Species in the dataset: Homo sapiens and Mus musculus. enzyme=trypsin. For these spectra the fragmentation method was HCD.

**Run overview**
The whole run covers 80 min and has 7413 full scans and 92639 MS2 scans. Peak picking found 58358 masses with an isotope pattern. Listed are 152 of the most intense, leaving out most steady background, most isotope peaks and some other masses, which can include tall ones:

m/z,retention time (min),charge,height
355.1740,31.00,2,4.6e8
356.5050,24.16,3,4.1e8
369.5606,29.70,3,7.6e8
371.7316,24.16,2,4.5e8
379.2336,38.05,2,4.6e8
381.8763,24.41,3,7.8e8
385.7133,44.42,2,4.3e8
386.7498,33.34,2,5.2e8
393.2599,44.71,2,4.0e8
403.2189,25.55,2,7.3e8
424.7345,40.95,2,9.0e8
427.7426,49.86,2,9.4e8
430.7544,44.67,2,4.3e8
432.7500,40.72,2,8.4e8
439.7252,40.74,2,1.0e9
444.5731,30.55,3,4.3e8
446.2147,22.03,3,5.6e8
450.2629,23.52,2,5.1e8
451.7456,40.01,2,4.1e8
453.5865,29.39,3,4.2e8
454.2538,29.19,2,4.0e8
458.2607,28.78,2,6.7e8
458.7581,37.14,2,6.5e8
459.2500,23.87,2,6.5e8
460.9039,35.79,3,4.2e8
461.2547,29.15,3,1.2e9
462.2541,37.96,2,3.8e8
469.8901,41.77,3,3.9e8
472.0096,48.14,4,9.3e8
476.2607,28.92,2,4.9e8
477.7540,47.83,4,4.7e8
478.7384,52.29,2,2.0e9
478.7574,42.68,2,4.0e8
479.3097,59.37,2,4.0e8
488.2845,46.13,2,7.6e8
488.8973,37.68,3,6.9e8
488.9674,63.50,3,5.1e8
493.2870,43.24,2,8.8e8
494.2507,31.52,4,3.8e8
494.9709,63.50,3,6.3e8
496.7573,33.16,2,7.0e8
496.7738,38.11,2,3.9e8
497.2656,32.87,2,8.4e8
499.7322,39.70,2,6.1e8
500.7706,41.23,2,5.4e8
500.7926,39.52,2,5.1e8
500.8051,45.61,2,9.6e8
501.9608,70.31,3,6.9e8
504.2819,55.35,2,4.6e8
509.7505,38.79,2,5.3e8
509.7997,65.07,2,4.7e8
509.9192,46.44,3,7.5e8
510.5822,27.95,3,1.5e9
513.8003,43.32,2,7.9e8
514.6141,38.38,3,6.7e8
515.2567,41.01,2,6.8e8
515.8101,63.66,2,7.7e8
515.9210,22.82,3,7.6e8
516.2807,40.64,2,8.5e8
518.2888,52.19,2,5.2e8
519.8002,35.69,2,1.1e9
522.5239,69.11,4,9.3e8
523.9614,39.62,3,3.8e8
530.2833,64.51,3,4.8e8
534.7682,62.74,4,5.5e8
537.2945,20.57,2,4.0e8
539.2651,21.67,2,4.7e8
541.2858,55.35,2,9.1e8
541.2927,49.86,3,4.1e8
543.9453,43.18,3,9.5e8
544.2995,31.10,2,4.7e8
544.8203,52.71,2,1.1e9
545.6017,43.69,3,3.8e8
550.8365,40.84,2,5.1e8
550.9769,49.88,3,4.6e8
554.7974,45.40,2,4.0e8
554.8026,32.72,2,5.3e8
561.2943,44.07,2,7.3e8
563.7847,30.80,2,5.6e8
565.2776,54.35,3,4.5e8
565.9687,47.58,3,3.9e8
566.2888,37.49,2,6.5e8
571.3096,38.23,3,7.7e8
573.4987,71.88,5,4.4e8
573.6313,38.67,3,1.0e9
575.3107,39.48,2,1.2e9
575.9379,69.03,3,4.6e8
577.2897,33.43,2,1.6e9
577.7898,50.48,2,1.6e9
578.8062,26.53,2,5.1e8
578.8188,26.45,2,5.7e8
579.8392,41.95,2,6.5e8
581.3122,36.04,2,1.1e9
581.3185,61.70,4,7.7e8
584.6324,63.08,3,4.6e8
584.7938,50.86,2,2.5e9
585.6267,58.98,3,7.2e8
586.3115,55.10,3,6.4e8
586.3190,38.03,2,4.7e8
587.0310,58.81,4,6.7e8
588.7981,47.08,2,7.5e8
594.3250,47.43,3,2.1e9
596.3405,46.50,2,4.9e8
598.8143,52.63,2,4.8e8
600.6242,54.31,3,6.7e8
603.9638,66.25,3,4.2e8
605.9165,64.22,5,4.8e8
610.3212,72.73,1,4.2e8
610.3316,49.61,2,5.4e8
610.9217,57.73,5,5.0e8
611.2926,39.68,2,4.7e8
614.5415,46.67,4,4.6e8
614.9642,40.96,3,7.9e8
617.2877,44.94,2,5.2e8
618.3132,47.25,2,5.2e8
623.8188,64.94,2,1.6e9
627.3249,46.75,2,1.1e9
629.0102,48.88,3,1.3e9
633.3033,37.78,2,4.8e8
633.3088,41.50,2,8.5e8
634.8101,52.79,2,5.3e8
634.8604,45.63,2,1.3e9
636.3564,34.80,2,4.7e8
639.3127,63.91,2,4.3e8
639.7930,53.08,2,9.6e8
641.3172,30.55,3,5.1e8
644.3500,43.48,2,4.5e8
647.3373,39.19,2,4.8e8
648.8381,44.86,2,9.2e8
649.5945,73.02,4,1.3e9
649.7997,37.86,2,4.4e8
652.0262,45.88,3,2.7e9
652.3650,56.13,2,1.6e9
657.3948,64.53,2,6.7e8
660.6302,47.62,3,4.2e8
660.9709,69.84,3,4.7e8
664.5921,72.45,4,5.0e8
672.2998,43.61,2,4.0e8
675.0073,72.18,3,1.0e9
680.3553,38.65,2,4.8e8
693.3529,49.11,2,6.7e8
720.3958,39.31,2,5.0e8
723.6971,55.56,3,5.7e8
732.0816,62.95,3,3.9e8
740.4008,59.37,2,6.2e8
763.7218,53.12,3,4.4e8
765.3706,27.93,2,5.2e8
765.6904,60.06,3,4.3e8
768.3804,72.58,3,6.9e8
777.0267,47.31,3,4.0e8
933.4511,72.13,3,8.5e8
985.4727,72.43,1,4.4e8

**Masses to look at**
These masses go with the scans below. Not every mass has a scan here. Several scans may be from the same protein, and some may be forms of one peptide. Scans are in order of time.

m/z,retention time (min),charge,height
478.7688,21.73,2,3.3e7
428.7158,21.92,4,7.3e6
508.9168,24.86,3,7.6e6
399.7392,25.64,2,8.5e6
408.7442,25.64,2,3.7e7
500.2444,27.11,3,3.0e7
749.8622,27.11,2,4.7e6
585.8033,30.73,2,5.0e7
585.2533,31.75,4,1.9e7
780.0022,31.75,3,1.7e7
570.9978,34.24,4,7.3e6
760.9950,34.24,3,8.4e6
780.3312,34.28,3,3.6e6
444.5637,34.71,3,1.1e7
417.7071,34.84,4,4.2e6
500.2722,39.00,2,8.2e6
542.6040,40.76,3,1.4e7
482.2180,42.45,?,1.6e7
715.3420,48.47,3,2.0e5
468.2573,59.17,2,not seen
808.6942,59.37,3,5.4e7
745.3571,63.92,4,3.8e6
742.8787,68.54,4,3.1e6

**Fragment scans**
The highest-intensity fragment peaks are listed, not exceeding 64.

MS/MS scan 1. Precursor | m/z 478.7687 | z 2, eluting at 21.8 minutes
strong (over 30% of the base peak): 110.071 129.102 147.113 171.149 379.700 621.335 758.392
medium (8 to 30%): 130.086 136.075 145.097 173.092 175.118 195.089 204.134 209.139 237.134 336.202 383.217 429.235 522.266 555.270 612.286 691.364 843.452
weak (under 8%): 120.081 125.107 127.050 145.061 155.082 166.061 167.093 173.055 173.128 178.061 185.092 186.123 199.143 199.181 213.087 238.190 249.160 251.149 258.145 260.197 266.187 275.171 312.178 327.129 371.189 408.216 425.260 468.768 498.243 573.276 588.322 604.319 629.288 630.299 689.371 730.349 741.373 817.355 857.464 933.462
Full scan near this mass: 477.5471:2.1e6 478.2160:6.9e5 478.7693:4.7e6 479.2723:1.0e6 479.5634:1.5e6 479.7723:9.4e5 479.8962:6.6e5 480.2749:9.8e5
Marked peaks:
147.113  y1
204.134  y2
522.266  y5
621.335  y6
758.392  y7
379.700  y7++
857.464  y8
429.235  y8++
199.143  b2
336.202  b3
129.102  y1-H2O
130.086  y1-NH3
186.123  y2-H2O
741.373  y7-NH3
371.189  y7-NH3++
588.322  b6-H2O
171.149  a2
209.139  int VH-CO
237.134  int VH
110.071  imm. H
120.081  imm. F
Rank 1: VVHVNGFGK - high
Source protein: Dihydrolipoyl dehydrogenase, mitochondrial (Dld, O08749)

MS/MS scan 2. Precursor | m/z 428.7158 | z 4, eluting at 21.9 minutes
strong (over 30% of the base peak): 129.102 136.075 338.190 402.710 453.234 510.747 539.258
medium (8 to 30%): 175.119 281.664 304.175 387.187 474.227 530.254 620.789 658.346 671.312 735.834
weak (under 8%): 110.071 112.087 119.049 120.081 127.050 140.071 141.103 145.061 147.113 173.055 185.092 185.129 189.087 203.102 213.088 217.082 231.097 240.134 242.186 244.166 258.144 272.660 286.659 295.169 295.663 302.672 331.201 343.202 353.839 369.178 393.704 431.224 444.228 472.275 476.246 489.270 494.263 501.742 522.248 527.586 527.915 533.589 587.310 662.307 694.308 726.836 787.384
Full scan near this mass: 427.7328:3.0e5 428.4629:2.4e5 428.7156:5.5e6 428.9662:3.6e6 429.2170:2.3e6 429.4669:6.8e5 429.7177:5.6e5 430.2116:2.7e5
Marked peaks:
175.119  y1
302.672  y4++
338.190  y5++
402.710  y6++
453.234  y7++
510.747  y8++
539.258  y9++
620.789  y10++
671.312  y11++
735.834  y12++
533.589  y13+++
242.186  b2
472.275  b4
474.227  y3-NH3
587.310  y4-NH3
658.346  y5-NH3
787.384  y6-NH3
393.704  y6-H2O++
444.228  y7-H2O++
501.742  y8-H2O++
530.254  y9-H2O++
662.307  y11-H2O++
726.836  y12-H2O++
145.061  int GD-CO
173.055  int GD
185.129  int AI
189.087  int DT-CO
203.102  int ET-CO
213.088  int ET-H2O
217.082  int DT
231.097  int ET
240.134  int KE-H2O
258.144  int KE
112.087  imm. R-NH3
136.075  imm. Y
Rank 1: IKETYGDTEAIC[Carbamidomethyl]RR - high
Source protein: Plasma membrane calcium-transporting ATPase 2 (Atp2b2, Q9R0K7)

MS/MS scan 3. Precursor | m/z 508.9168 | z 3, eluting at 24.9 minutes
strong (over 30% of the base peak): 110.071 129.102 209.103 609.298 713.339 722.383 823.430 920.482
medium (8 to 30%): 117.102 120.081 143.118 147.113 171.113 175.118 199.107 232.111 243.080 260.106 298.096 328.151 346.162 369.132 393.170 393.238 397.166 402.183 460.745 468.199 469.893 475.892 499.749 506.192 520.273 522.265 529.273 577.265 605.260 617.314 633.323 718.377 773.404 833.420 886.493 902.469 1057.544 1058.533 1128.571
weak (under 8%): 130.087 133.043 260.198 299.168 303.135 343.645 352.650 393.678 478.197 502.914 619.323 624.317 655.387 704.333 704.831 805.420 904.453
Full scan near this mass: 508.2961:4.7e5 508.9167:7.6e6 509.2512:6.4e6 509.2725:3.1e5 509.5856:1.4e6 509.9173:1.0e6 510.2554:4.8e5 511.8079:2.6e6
Marked peaks:
175.118  y1
522.265  y4
609.298  y5
722.383  y6
823.430  y7
920.482  y8
460.745  y8++
1057.544  y9
529.273  y9++
1128.571  y10
633.323  y11++
713.339  y12++
475.892  y12+++
260.106  b2
397.166  b3
468.199  b4
605.260  b5
303.135  b5++
402.183  b7++
805.420  y7-H2O
902.469  y8-H2O
520.273  y9-H2O++
624.317  y11-H2O++
704.333  y12-H2O++
704.831  y12-NH3++
232.111  a2
577.265  a5
502.914  prec-H2O+++
171.113  int PT-CO
199.107  int PT
209.103  int HA
298.096  int C[Carbamidomethyl]H
346.162  int HAH
369.132  int C[Carbamidomethyl]HA
506.192  int C[Carbamidomethyl]HAH
110.071  imm. H
120.081  imm. F
133.043  imm. C(cam)
Rank 1: VC[Carbamidomethyl]HAHPTLSEAFR - high
Source protein: Dihydrolipoyl dehydrogenase, mitochondrial (Dld, O08749)

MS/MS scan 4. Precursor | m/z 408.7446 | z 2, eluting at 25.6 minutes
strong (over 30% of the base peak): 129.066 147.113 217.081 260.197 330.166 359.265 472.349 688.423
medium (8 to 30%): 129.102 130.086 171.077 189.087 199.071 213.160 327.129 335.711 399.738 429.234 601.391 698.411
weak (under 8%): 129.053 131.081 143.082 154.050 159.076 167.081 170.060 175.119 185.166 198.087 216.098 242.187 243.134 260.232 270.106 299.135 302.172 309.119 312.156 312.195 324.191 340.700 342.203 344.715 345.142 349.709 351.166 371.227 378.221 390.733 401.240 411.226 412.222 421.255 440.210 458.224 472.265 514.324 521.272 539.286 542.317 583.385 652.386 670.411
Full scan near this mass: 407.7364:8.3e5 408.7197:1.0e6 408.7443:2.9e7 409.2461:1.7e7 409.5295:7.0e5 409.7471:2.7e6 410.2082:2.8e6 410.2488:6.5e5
Marked peaks:
147.113  y1
260.197  y2
359.265  y3
472.349  y4
601.391  y5
688.423  y6
344.715  y6++
129.066  b2
216.098  b3
345.142  b4
458.224  b5
129.102  y1-H2O
130.086  y1-NH3
242.187  y2-H2O
583.385  y5-H2O
670.411  y6-H2O
335.711  y6-H2O++
371.227  y7-H2O++
198.087  b3-H2O
327.129  b4-H2O
440.210  b5-H2O
539.286  b6-H2O
399.738  prec-H2O++
131.081  int AS-CO
159.076  int AS
185.166  int IV-CO
189.087  int SE-CO
199.071  int SE-H2O
213.160  int IV
217.081  int SE
243.134  int EI
312.156  int SEI-H2O
324.191  int EIV-H2O
330.166  int SEI
342.203  int EIV
429.234  int SEIV
Rank 1: GASEIVLK - high
Source protein: Plasma membrane calcium-transporting ATPase 2 (Atp2b2, Q9R0K7)

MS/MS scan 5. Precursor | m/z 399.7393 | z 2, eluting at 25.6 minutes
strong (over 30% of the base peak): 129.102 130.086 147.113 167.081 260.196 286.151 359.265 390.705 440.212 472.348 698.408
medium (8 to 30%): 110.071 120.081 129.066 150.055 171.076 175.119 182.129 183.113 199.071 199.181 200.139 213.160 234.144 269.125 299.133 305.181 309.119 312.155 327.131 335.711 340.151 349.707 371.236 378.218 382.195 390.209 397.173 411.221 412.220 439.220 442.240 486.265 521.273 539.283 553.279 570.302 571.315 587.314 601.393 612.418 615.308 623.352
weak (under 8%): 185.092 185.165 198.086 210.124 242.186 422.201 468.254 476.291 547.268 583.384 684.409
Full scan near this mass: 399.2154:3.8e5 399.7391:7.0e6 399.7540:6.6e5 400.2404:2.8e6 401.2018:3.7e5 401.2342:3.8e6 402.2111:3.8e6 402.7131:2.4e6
Against scan 4, the neutral mass is about 18.01 Da lighter. The peaks in common include that scan's b2, y1, y2, y3, y4 and y5. Moved by the same mass, divided by the ion's charge: scan 4's b3 to 198.086, b4 to 327.131, b5 to 440.212, y6++ to 335.711.
Marked peaks:
147.113  y1
260.196  y2
359.265  y3
472.348  y4
601.393  y5
335.711  y6++
129.066  b2
198.086  b3
327.131  b4
440.212  b5
539.283  b6
129.102  y1-H2O
130.086  y1-NH3
242.186  y2-H2O
583.384  y5-H2O
309.119  b4-H2O
422.201  b5-H2O
521.273  b6-H2O
299.133  a4
412.220  a5
312.155  int S[Dehydrated]EI
411.221  int S[Dehydrated]EIV
Rank 1: GAS[Dehydrated]EIVLK - medium; or GASE[Dehydrated]IVLK - very low
Source protein: Plasma membrane calcium-transporting ATPase 2 (Atp2b2, Q9R0K7)

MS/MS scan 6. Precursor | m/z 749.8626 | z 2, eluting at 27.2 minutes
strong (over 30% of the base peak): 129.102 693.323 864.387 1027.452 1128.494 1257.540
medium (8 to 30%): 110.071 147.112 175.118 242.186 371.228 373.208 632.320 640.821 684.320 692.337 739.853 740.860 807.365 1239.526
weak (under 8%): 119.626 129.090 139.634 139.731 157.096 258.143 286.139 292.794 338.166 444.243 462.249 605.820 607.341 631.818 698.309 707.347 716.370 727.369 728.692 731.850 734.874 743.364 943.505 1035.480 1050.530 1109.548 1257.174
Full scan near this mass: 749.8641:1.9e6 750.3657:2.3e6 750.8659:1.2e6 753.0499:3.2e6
Marked peaks:
175.118  y1
462.249  y4
692.337  y6
807.365  y7
864.387  y8
1027.452  y9
1128.494  y10
1257.540  y11
693.323  y12++
242.186  b2
371.228  b3
1239.526  y11-H2O
684.320  y12-H2O++
740.860  prec-H2O++
258.143  int KE
Rank 1: IKETYGDTEAICR - high
Source protein: Plasma membrane calcium-transporting ATPase 2 (Atp2b2, Q9R0K7)

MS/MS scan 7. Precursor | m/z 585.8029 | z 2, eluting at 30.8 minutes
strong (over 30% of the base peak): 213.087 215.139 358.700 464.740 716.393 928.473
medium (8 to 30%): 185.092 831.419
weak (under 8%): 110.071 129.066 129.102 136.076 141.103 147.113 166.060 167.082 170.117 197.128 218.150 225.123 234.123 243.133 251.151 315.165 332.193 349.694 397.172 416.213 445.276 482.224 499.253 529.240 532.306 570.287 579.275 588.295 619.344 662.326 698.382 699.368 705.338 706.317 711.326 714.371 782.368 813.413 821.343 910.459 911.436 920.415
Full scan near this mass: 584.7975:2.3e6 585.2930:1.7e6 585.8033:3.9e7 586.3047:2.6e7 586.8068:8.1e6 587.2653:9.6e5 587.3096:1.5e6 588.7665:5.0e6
Marked peaks:
147.113  y1
218.150  y2
332.193  y3
445.276  y4
532.306  y5
619.344  y6
716.393  y7
358.700  y7++
831.419  y8
416.213  y8++
928.473  y9
464.740  y9++
243.133  b2
129.102  y1-H2O
315.165  y3-NH3
698.382  y7-H2O
699.368  y7-NH3
349.694  y7-H2O++
813.413  y8-H2O
910.459  y9-H2O
225.123  b2-H2O
215.139  a2
167.082  int PS-H2O
185.092  int PS
213.087  int PD
397.172  int PDPS
499.253  int PSSIN
570.287  int PSSINA
Rank 1: EIPDPSSINAK - high
Source protein: Plasma membrane calcium-transporting ATPase 2 (Atp2b2, Q9R0K7)

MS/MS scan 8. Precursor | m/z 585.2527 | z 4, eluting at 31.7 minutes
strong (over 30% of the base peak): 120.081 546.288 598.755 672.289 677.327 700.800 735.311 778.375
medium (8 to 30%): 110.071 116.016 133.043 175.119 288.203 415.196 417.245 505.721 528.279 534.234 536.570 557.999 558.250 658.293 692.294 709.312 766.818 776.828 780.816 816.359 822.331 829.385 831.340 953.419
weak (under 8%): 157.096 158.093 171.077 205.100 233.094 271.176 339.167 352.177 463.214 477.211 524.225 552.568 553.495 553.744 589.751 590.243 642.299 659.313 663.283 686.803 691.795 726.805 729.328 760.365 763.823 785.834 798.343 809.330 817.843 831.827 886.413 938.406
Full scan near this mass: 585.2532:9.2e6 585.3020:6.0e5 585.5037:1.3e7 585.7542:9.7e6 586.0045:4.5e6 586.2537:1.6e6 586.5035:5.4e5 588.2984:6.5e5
Marked peaks:
175.119  y1
288.203  y2
417.245  y3
546.288  y4
677.327  y5
339.167  y5++
778.375  y6
938.406  y7
642.299  b5
729.328  b6
816.359  b7
953.419  b8
477.211  b8++
505.721  b9++
534.234  b10++
598.755  b11++
672.289  b12++
700.800  b13++
780.816  b14++
831.340  b15++
158.093  y1-NH3
271.176  y2-NH3
528.279  y4-H2O
659.313  y5-H2O
760.365  y6-H2O
798.343  b7-H2O
589.751  b11-H2O++
590.243  b11-NH3++
663.283  b12-H2O++
691.795  b13-H2O++
822.331  b15-H2O++
205.100  int TM-CO
233.094  int TM
110.071  imm. H
120.081  imm. F
133.043  imm. C(cam)
692.294  b13-H2O++ isotope
Rank 1: NQRNESSHGGEFGC[Carbamidomethyl]TMEELR - high
Source protein: Plasma membrane calcium-transporting ATPase 2 (Atp2b2, Q9R0K7)

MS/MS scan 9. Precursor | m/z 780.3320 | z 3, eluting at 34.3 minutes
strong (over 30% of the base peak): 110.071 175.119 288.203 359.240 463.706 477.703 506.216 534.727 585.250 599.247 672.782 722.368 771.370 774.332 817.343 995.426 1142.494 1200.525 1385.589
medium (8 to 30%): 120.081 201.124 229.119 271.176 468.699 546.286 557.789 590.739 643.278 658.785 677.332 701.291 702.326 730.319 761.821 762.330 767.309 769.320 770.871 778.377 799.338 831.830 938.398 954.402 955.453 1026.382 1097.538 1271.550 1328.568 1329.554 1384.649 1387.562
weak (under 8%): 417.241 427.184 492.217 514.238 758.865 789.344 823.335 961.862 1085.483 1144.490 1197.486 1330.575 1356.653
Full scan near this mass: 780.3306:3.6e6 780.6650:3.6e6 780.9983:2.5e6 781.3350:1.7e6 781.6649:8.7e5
Relative to scan 8, this peptide measures about 0.99 Da heavier. Shared peaks include scan 8's y1, y2, y3, y4, y5, y6 and y7. Shifted by that mass, divided by the ion's charge: scan 8's b5 to 643.278, b6 to 730.319, b7 to 817.343, b8 to 954.402, b8++ to 477.703.
Marked peaks:
175.119  y1
288.203  y2
417.241  y3
546.286  y4
677.332  y5
778.377  y6
938.398  y7
995.426  y8
1142.494  y9
1271.550  y10
1328.568  y11
1385.589  y12
761.821  y13++
514.238  b4
643.278  b5
730.319  b6
817.343  b7
954.402  b8
477.703  b8++
506.216  b9++
534.727  b10++
1197.486  b11
599.247  b11++
672.782  b12++
701.291  b13++
831.830  b15++
961.862  b17++
271.176  y2-NH3
799.338  b7-H2O
468.699  b8-H2O++
590.739  b11-NH3++
789.344  a7
774.332  prec-H2O+++
110.071  imm. H
120.081  imm. F
Rank 1: NQRN[Deamidated]ESSHGGEFGC[Carbamidomethyl]TMEELR - medium; or NQ[Deamidated]RNESSHGGEFGC[Carbamidomethyl]TMEELR - very low; or N[Deamidated]QRNESSHGGEFGC[Carbamidomethyl]TMEELR - very low
Source protein: Plasma membrane calcium-transporting ATPase 2 (Atp2b2, Q9R0K7)

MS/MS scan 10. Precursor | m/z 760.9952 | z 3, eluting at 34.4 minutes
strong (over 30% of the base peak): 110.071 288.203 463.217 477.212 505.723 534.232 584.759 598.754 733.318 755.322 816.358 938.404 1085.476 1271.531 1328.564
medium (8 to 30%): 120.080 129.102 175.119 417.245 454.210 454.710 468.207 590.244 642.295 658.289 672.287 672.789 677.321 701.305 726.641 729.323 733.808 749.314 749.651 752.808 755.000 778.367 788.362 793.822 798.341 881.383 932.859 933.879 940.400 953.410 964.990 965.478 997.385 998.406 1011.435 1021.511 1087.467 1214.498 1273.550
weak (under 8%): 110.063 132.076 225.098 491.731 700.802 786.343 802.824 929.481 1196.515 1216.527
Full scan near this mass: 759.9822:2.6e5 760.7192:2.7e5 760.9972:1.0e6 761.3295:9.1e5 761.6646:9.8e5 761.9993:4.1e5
Compared with scan 8, this peptide measures about 57.02 Da lighter. Recurring here: that scan's b11++, b12++, b13++, y1, y2, y3, y5 and y6. Moved by the same mass, divided by the ion's charge: scan 8's b15++ to 802.824, y7 to 881.383.
Marked peaks:
175.119  y1
288.203  y2
417.245  y3
677.321  y5
778.367  y6
881.383  y7
938.404  y8
1085.476  y9
1214.498  y10
1271.531  y11
1328.564  y12
733.318  y13++
642.295  b5
729.323  b6
816.358  b7
953.410  b8
477.212  b8++
505.723  b9++
534.232  b10++
1196.515  b11
598.754  b11++
672.287  b12++
700.802  b13++
802.824  b15++
932.859  b17++
997.385  b18++
1011.435  y18-NH3++
225.098  b2-H2O
798.341  b7-H2O
468.207  b8-H2O++
590.244  b11-NH3++
793.822  b15-H2O++
788.362  a7
755.000  prec-H2O+++
755.322  prec-NH3+++
110.071  imm. H
120.080  imm. F
672.789  b12++ isotope
701.305  b13++ isotope
Rank 1: NQRNESSHGGEFGCTMEELR - high
Source protein: Plasma membrane calcium-transporting ATPase 2 (Atp2b2, Q9R0K7)

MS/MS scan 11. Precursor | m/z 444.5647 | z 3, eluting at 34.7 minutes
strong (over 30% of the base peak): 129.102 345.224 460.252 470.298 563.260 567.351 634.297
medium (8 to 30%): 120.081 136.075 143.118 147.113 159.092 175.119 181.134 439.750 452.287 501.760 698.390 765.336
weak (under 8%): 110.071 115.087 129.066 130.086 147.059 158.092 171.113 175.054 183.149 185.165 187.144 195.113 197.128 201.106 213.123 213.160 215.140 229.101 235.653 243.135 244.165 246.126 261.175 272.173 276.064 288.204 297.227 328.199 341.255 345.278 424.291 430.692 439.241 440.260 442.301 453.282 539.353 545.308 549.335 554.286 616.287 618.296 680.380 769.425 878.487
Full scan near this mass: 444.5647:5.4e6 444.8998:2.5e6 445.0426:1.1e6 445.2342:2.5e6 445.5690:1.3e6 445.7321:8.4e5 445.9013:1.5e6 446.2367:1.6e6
Marked peaks:
175.119  y1
288.204  y2
345.224  y3
460.252  y4
563.260  y5
634.297  y6
765.336  y7
341.255  b3
470.298  b4
235.653  b4++
567.351  b5
698.390  b6
769.425  b7
158.092  y1-NH3
328.199  y3-NH3
616.287  y6-H2O
452.287  b4-H2O
549.335  b5-H2O
680.380  b6-H2O
442.301  a4
539.353  a5
143.118  int GL-CO
147.059  int AC-CO
171.113  int GL
175.054  int AC
185.165  int VI-CO
201.106  int PM-CO
213.160  int VI
215.140  int IE-CO
229.101  int PM
243.135  int IE
276.064  int CDG
Rank 1: KVIEPMACDGLR - high
Source protein: Plasma membrane calcium-transporting ATPase 2 (Atp2b2, Q9R0K7)

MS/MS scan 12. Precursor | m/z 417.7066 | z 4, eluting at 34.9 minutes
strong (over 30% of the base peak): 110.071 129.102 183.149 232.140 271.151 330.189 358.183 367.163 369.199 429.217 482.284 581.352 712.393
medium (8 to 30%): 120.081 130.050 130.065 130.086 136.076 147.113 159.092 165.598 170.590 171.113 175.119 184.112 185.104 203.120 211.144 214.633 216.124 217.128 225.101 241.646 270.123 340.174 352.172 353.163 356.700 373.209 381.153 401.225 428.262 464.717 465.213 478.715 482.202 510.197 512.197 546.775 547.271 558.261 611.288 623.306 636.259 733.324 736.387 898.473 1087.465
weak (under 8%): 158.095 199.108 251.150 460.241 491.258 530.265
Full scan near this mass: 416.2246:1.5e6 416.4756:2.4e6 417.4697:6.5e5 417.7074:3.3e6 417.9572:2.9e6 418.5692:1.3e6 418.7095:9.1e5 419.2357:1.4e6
Marked peaks:
175.119  y1
232.140  y2
369.199  y3
185.104  y3++
482.284  y4
241.646  y4++
581.352  y5
712.393  y6
356.700  y6++
898.473  y7
491.258  y8++
271.151  b2
358.183  b3
429.217  b4
558.261  b5
478.715  b8++
1087.465  b9
352.172  y3-NH3
546.775  y9-H2O++
547.271  y9-NH3++
340.174  b3-H2O
170.590  b3-H2O++
330.189  a3
401.225  a4
530.265  a5
251.150  int IH
270.123  int T[Dehydrated]W
110.071  imm. H
159.092  imm. W
Rank 1: RNSAEET[Dehydrated]WMVIHGR - fairly high
Source protein: Cytochrome b5 type B (Cyb5b, Q9CQX2)

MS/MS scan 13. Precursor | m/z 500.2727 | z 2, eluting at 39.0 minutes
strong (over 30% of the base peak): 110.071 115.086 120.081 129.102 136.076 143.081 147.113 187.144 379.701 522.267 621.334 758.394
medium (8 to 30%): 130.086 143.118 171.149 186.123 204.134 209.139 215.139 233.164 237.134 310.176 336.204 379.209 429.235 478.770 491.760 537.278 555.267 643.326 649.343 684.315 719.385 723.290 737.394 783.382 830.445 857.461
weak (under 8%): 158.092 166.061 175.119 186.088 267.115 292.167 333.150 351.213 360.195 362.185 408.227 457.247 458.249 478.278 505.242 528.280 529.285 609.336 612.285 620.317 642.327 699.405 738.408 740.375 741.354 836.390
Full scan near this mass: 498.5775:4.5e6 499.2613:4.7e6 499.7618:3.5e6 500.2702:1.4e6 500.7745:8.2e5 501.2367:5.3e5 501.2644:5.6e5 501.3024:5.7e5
Relative to scan 1, this peptide measures about 43.01 Da heavier. Shared peaks include that scan's y1, y2, y5, y6, y7, y7++, y8 and y8++. Shifted by that mass: that scan's b3 to 379.209.
Marked peaks:
147.113  y1
204.134  y2
408.227  y4
522.267  y5
621.334  y6
758.394  y7
379.701  y7++
857.461  y8
429.235  y8++
143.081  b1
379.209  b3
478.278  b4
649.343  b6
129.102  y1-H2O
130.086  y1-NH3
186.123  y2-H2O
505.242  y5-NH3
115.086  a1
351.213  a3
491.760  prec-NH3++
209.139  int VH-CO
237.134  int VH
336.204  int VHV
110.071  imm. H
120.081  imm. F
Rank 1: [Carbamyl]-VVHVNGFGK - fairly high
Source protein: Dihydrolipoyl dehydrogenase, mitochondrial (Dld, O08749)

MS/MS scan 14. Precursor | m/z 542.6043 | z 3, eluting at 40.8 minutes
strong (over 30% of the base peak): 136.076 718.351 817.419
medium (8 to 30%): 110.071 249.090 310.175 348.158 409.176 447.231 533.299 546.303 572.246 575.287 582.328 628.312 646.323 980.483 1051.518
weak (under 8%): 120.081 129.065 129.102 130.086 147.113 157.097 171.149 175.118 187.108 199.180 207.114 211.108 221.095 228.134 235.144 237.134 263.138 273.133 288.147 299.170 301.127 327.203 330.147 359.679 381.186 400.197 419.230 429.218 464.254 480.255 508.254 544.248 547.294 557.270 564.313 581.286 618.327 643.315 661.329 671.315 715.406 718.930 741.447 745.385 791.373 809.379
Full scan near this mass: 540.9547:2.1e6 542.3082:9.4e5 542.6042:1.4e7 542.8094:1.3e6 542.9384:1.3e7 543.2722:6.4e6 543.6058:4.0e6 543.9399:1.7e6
Marked peaks:
147.113  y1
310.175  y2
546.303  y4
661.329  y5
718.351  y6
359.679  y6++
817.419  y7
980.483  y8
1051.518  y9
249.090  b2
348.158  b3
447.231  b4
575.287  b5
646.323  b6
809.379  b7
129.102  y1-H2O
130.086  y1-NH3
643.315  y5-H2O
581.286  y10-H2O++
330.147  b3-H2O
429.218  b4-H2O
557.270  b5-H2O
582.328  b6-CH4SO
628.312  b6-H2O
745.385  b7-CH4SO
791.373  b7-H2O
221.095  a2
419.230  a4
547.294  a5
618.327  a6
157.097  int VG
228.134  int VQ
235.144  int YV-CO
237.134  int VH
263.138  int YV
273.133  int HY-CO
299.170  int VQA
301.127  int HY
327.203  int VVQ
400.197  int VHY
110.071  imm. H
136.076  imm. Y
Rank 1: M[Oxidation]TVVQAYVGDVHYK - high
Source protein: Plasma membrane calcium-transporting ATPase 2 (Atp2b2, Q9R0K7)

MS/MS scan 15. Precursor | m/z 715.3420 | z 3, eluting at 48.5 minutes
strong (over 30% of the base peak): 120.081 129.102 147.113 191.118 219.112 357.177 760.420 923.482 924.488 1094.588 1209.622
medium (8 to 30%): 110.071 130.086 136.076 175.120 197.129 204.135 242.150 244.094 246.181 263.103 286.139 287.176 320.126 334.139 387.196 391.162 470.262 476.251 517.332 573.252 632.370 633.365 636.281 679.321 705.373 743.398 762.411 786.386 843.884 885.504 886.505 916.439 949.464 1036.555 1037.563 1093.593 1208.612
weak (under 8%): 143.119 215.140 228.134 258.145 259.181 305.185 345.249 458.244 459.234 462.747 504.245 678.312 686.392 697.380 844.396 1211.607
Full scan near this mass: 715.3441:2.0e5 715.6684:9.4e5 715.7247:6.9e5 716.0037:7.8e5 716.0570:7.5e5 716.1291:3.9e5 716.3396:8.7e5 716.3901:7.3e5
Marked peaks:
175.120  y1
636.281  y6
786.386  y15++
573.252  b5
110.071  imm. H
Rank 1: S[Formyl]VDKDPMLLSGTHVMEGSGR - very low; or [Formyl]-SVDKDPMLLSGTHVMEGSGR - very low
Source protein: Plasma membrane calcium-transporting ATPase 2 (Atp2b2, Q9R0K7), if the peptide is right

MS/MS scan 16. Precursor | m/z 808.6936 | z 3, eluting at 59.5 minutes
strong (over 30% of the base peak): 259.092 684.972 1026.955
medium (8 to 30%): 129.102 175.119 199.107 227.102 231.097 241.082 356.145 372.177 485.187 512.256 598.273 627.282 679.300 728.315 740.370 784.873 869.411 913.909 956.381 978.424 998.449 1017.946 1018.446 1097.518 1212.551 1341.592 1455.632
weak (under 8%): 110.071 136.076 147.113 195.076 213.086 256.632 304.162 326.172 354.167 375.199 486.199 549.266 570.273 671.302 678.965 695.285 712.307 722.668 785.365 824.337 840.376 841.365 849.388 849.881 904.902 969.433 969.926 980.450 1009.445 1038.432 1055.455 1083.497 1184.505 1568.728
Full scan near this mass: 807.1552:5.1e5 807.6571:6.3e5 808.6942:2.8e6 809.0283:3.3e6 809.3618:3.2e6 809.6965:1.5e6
Marked peaks:
175.119  y1
304.162  y2
375.199  y3
512.256  y4
256.632  y4++
627.282  y5
740.370  y6
869.411  y7
998.449  y8
1097.518  y9
549.266  y9++
1341.592  y11
671.302  y11++
1455.632  y12
728.315  y12++
1568.728  y13
784.873  y13++
849.388  y14++
913.909  y15++
978.424  y16++
1026.955  y17++
684.972  y17+++
722.668  y18+++
259.092  b2
372.177  b3
598.273  b5
969.433  b8
1083.497  b9
980.450  y8-H2O
840.376  y14-H2O++
904.902  y15-H2O++
969.926  y16-NH3++
1017.946  y17-H2O++
1018.446  y17-NH3++
241.082  b2-H2O
354.167  b3-H2O
231.097  a2
570.273  a5
199.107  int PE-CO
227.102  int PE
356.145  int PEE
485.187  int PEEE
110.071  imm. H
Rank 1: EEIPEEELNEDVEEIDHAER - high
Source protein: Plasma membrane calcium-transporting ATPase 2 (Atp2b2, Q9R0K7)

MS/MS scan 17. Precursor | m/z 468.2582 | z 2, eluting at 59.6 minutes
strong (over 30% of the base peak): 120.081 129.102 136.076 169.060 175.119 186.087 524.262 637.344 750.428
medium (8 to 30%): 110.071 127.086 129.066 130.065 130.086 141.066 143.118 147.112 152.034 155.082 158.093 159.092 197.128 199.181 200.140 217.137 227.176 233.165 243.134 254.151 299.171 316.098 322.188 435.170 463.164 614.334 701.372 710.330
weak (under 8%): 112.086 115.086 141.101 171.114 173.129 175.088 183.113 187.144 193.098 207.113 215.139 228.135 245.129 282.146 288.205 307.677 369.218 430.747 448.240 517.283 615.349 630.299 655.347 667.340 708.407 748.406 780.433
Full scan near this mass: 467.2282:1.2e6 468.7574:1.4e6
Marked peaks:
175.119  y1
322.188  y2
524.262  y3
637.344  y4
750.428  y5
186.087  b2
299.171  b3
614.334  b5
169.060  b2-NH3
282.146  b3-NH3
158.093  a2
199.181  int IL-CO
227.176  int IL
112.086  imm. R-NH3
120.081  imm. F
159.092  imm. W
Rank 1: GQILW[Oxidation]FR - fairly high
Source protein: Plasma membrane calcium-transporting ATPase 2 (Atp2b2, Q9R0K7) (or a close relative)

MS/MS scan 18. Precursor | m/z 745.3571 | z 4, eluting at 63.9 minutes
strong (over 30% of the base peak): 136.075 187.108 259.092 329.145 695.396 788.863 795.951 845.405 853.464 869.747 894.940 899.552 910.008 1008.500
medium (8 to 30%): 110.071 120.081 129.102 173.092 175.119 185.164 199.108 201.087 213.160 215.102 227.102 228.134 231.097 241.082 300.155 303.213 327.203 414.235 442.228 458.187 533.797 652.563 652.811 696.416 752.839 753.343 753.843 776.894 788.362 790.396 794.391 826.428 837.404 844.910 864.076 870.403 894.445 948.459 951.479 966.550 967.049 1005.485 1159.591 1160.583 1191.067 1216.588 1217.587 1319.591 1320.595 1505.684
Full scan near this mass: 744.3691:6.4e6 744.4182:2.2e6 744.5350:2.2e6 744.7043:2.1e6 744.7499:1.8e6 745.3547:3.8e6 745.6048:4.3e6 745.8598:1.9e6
Against scan 16, this peptide measures about 554.34 Da heavier. The peaks in common include that scan's b2 and y1. Moved by the same mass, divided by the ion's charge: that scan's y4++ to 533.797 (y8++ here), y9++ to 826.428 (y13++ here), y11++ to 948.459 (y15++ here), y12++ to 1005.485 (y16++ here), y15++ to 1191.067 (y19++ here).
Marked peaks:
175.119  y1
533.797  y8++
776.894  y12++
826.428  y13++
948.459  y15++
1005.485  y16++
1191.067  y19++
869.747  y21+++
652.563  y21++++
259.092  b2
241.082  b2-H2O
231.097  a2
110.071  imm. H
652.811  y21++++ isotope
Rank 1: EEIPEEELNEDVEEIDHAERELRR - fairly high
Source protein: Plasma membrane calcium-transporting ATPase 2 (Atp2b2, Q9R0K7)

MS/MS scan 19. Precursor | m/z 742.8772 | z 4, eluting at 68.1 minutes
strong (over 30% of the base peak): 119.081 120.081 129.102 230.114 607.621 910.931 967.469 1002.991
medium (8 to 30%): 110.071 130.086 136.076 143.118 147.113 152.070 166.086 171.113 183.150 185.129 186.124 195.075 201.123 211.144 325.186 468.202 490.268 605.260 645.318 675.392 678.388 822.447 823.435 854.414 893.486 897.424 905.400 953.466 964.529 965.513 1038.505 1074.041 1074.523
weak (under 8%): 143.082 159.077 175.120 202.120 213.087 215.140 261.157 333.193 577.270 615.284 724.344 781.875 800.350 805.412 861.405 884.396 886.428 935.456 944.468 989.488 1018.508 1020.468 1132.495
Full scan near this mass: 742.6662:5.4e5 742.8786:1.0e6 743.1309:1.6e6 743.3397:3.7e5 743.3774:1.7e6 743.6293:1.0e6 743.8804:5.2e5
Marked peaks:
166.086  y1
490.268  y4
675.392  y6
822.447  y7
893.486  y8
964.529  y9
468.202  b4
605.260  b5
910.931  b16++
607.621  b16+++
967.469  b17++
645.318  b17+++
1002.991  b18++
1038.505  b19++
1074.041  b20++
805.412  y7-NH3
1018.508  y19-NH3++
577.270  a5
143.082  int AA
183.150  int PI-CO
185.129  int LA
186.124  int GK
201.123  int LS
211.144  int PI
215.140  int TL
325.186  int PIN
333.193  int FGK
110.071  imm. H
120.081  imm. F
Rank 1: VC[Carbamidomethyl]HAHPTLSEAFREANLAAAFGKPINF - fairly high
Source protein: Dihydrolipoyl dehydrogenase, mitochondrial (Dld, O08749)

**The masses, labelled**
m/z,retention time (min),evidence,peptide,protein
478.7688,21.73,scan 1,VVHVNGFGK,Dld
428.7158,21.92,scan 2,IKETYGDTEAIC[Carbamidomethyl]RR,Atp2b2
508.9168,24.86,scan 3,VC[Carbamidomethyl]HAHPTLSEAFR,Dld
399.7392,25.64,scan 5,GAS[Dehydrated]EIVLK (site uncertain),Atp2b2
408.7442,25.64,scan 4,GASEIVLK,Atp2b2
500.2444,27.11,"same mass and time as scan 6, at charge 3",IKETYGDTEAICR,Atp2b2
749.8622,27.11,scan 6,IKETYGDTEAICR,Atp2b2
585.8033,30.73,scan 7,EIPDPSSINAK,Atp2b2
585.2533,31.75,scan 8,NQRNESSHGGEFGC[Carbamidomethyl]TMEELR,Atp2b2
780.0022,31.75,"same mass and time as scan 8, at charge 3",NQRNESSHGGEFGC[Carbamidomethyl]TMEELR,Atp2b2
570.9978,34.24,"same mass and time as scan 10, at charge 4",NQRNESSHGGEFGCTMEELR,Atp2b2
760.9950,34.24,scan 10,NQRNESSHGGEFGCTMEELR,Atp2b2
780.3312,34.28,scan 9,NQRN[Deamidated]ESSHGGEFGC[Carbamidomethyl]TMEELR (site uncertain),Atp2b2
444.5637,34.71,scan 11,KVIEPMACDGLR,Atp2b2
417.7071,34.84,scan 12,RNSAEET[Dehydrated]WMVIHGR,Cyb5b
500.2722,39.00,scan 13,[Carbamyl]-VVHVNGFGK,Dld
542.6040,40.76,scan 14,M[Oxidation]TVVQAYVGDVHYK,Atp2b2
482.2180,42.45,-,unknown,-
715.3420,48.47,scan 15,S[Formyl]VDKDPMLLSGTHVMEGSGR (only a guess),"Atp2b2, if the peptide is right"
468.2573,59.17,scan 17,GQILW[Oxidation]FR,Atp2b2 (or a close relative)
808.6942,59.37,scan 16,EEIPEEELNEDVEEIDHAER,Atp2b2
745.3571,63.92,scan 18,EEIPEEELNEDVEEIDHAERELRR,Atp2b2
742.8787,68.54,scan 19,VC[Carbamidomethyl]HAHPTLSEAFREANLAAAFGKPINF,Dld

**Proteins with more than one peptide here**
- Scans 1, 3, 13 and 19: 3 peptides of Dihydrolipoyl dehydrogenase, mitochondrial (Dld, O08749). These scans cover residues 147-155 and 483-509 of its 509 residues.
- Scans 2, 4, 5, 6, 7, 8, 9, 10, 11, 14, 16, 17 and 18: 10 peptides of Plasma membrane calcium-transporting ATPase 2 (Atp2b2, Q9R0K7). These scans cover residues 13-32, 46-59, 464-488, 581-588, 614-625 and 1057-1087 of its 1198 residues. 1 of the peptides could also come from a close relative. Scan 15 may belong here too.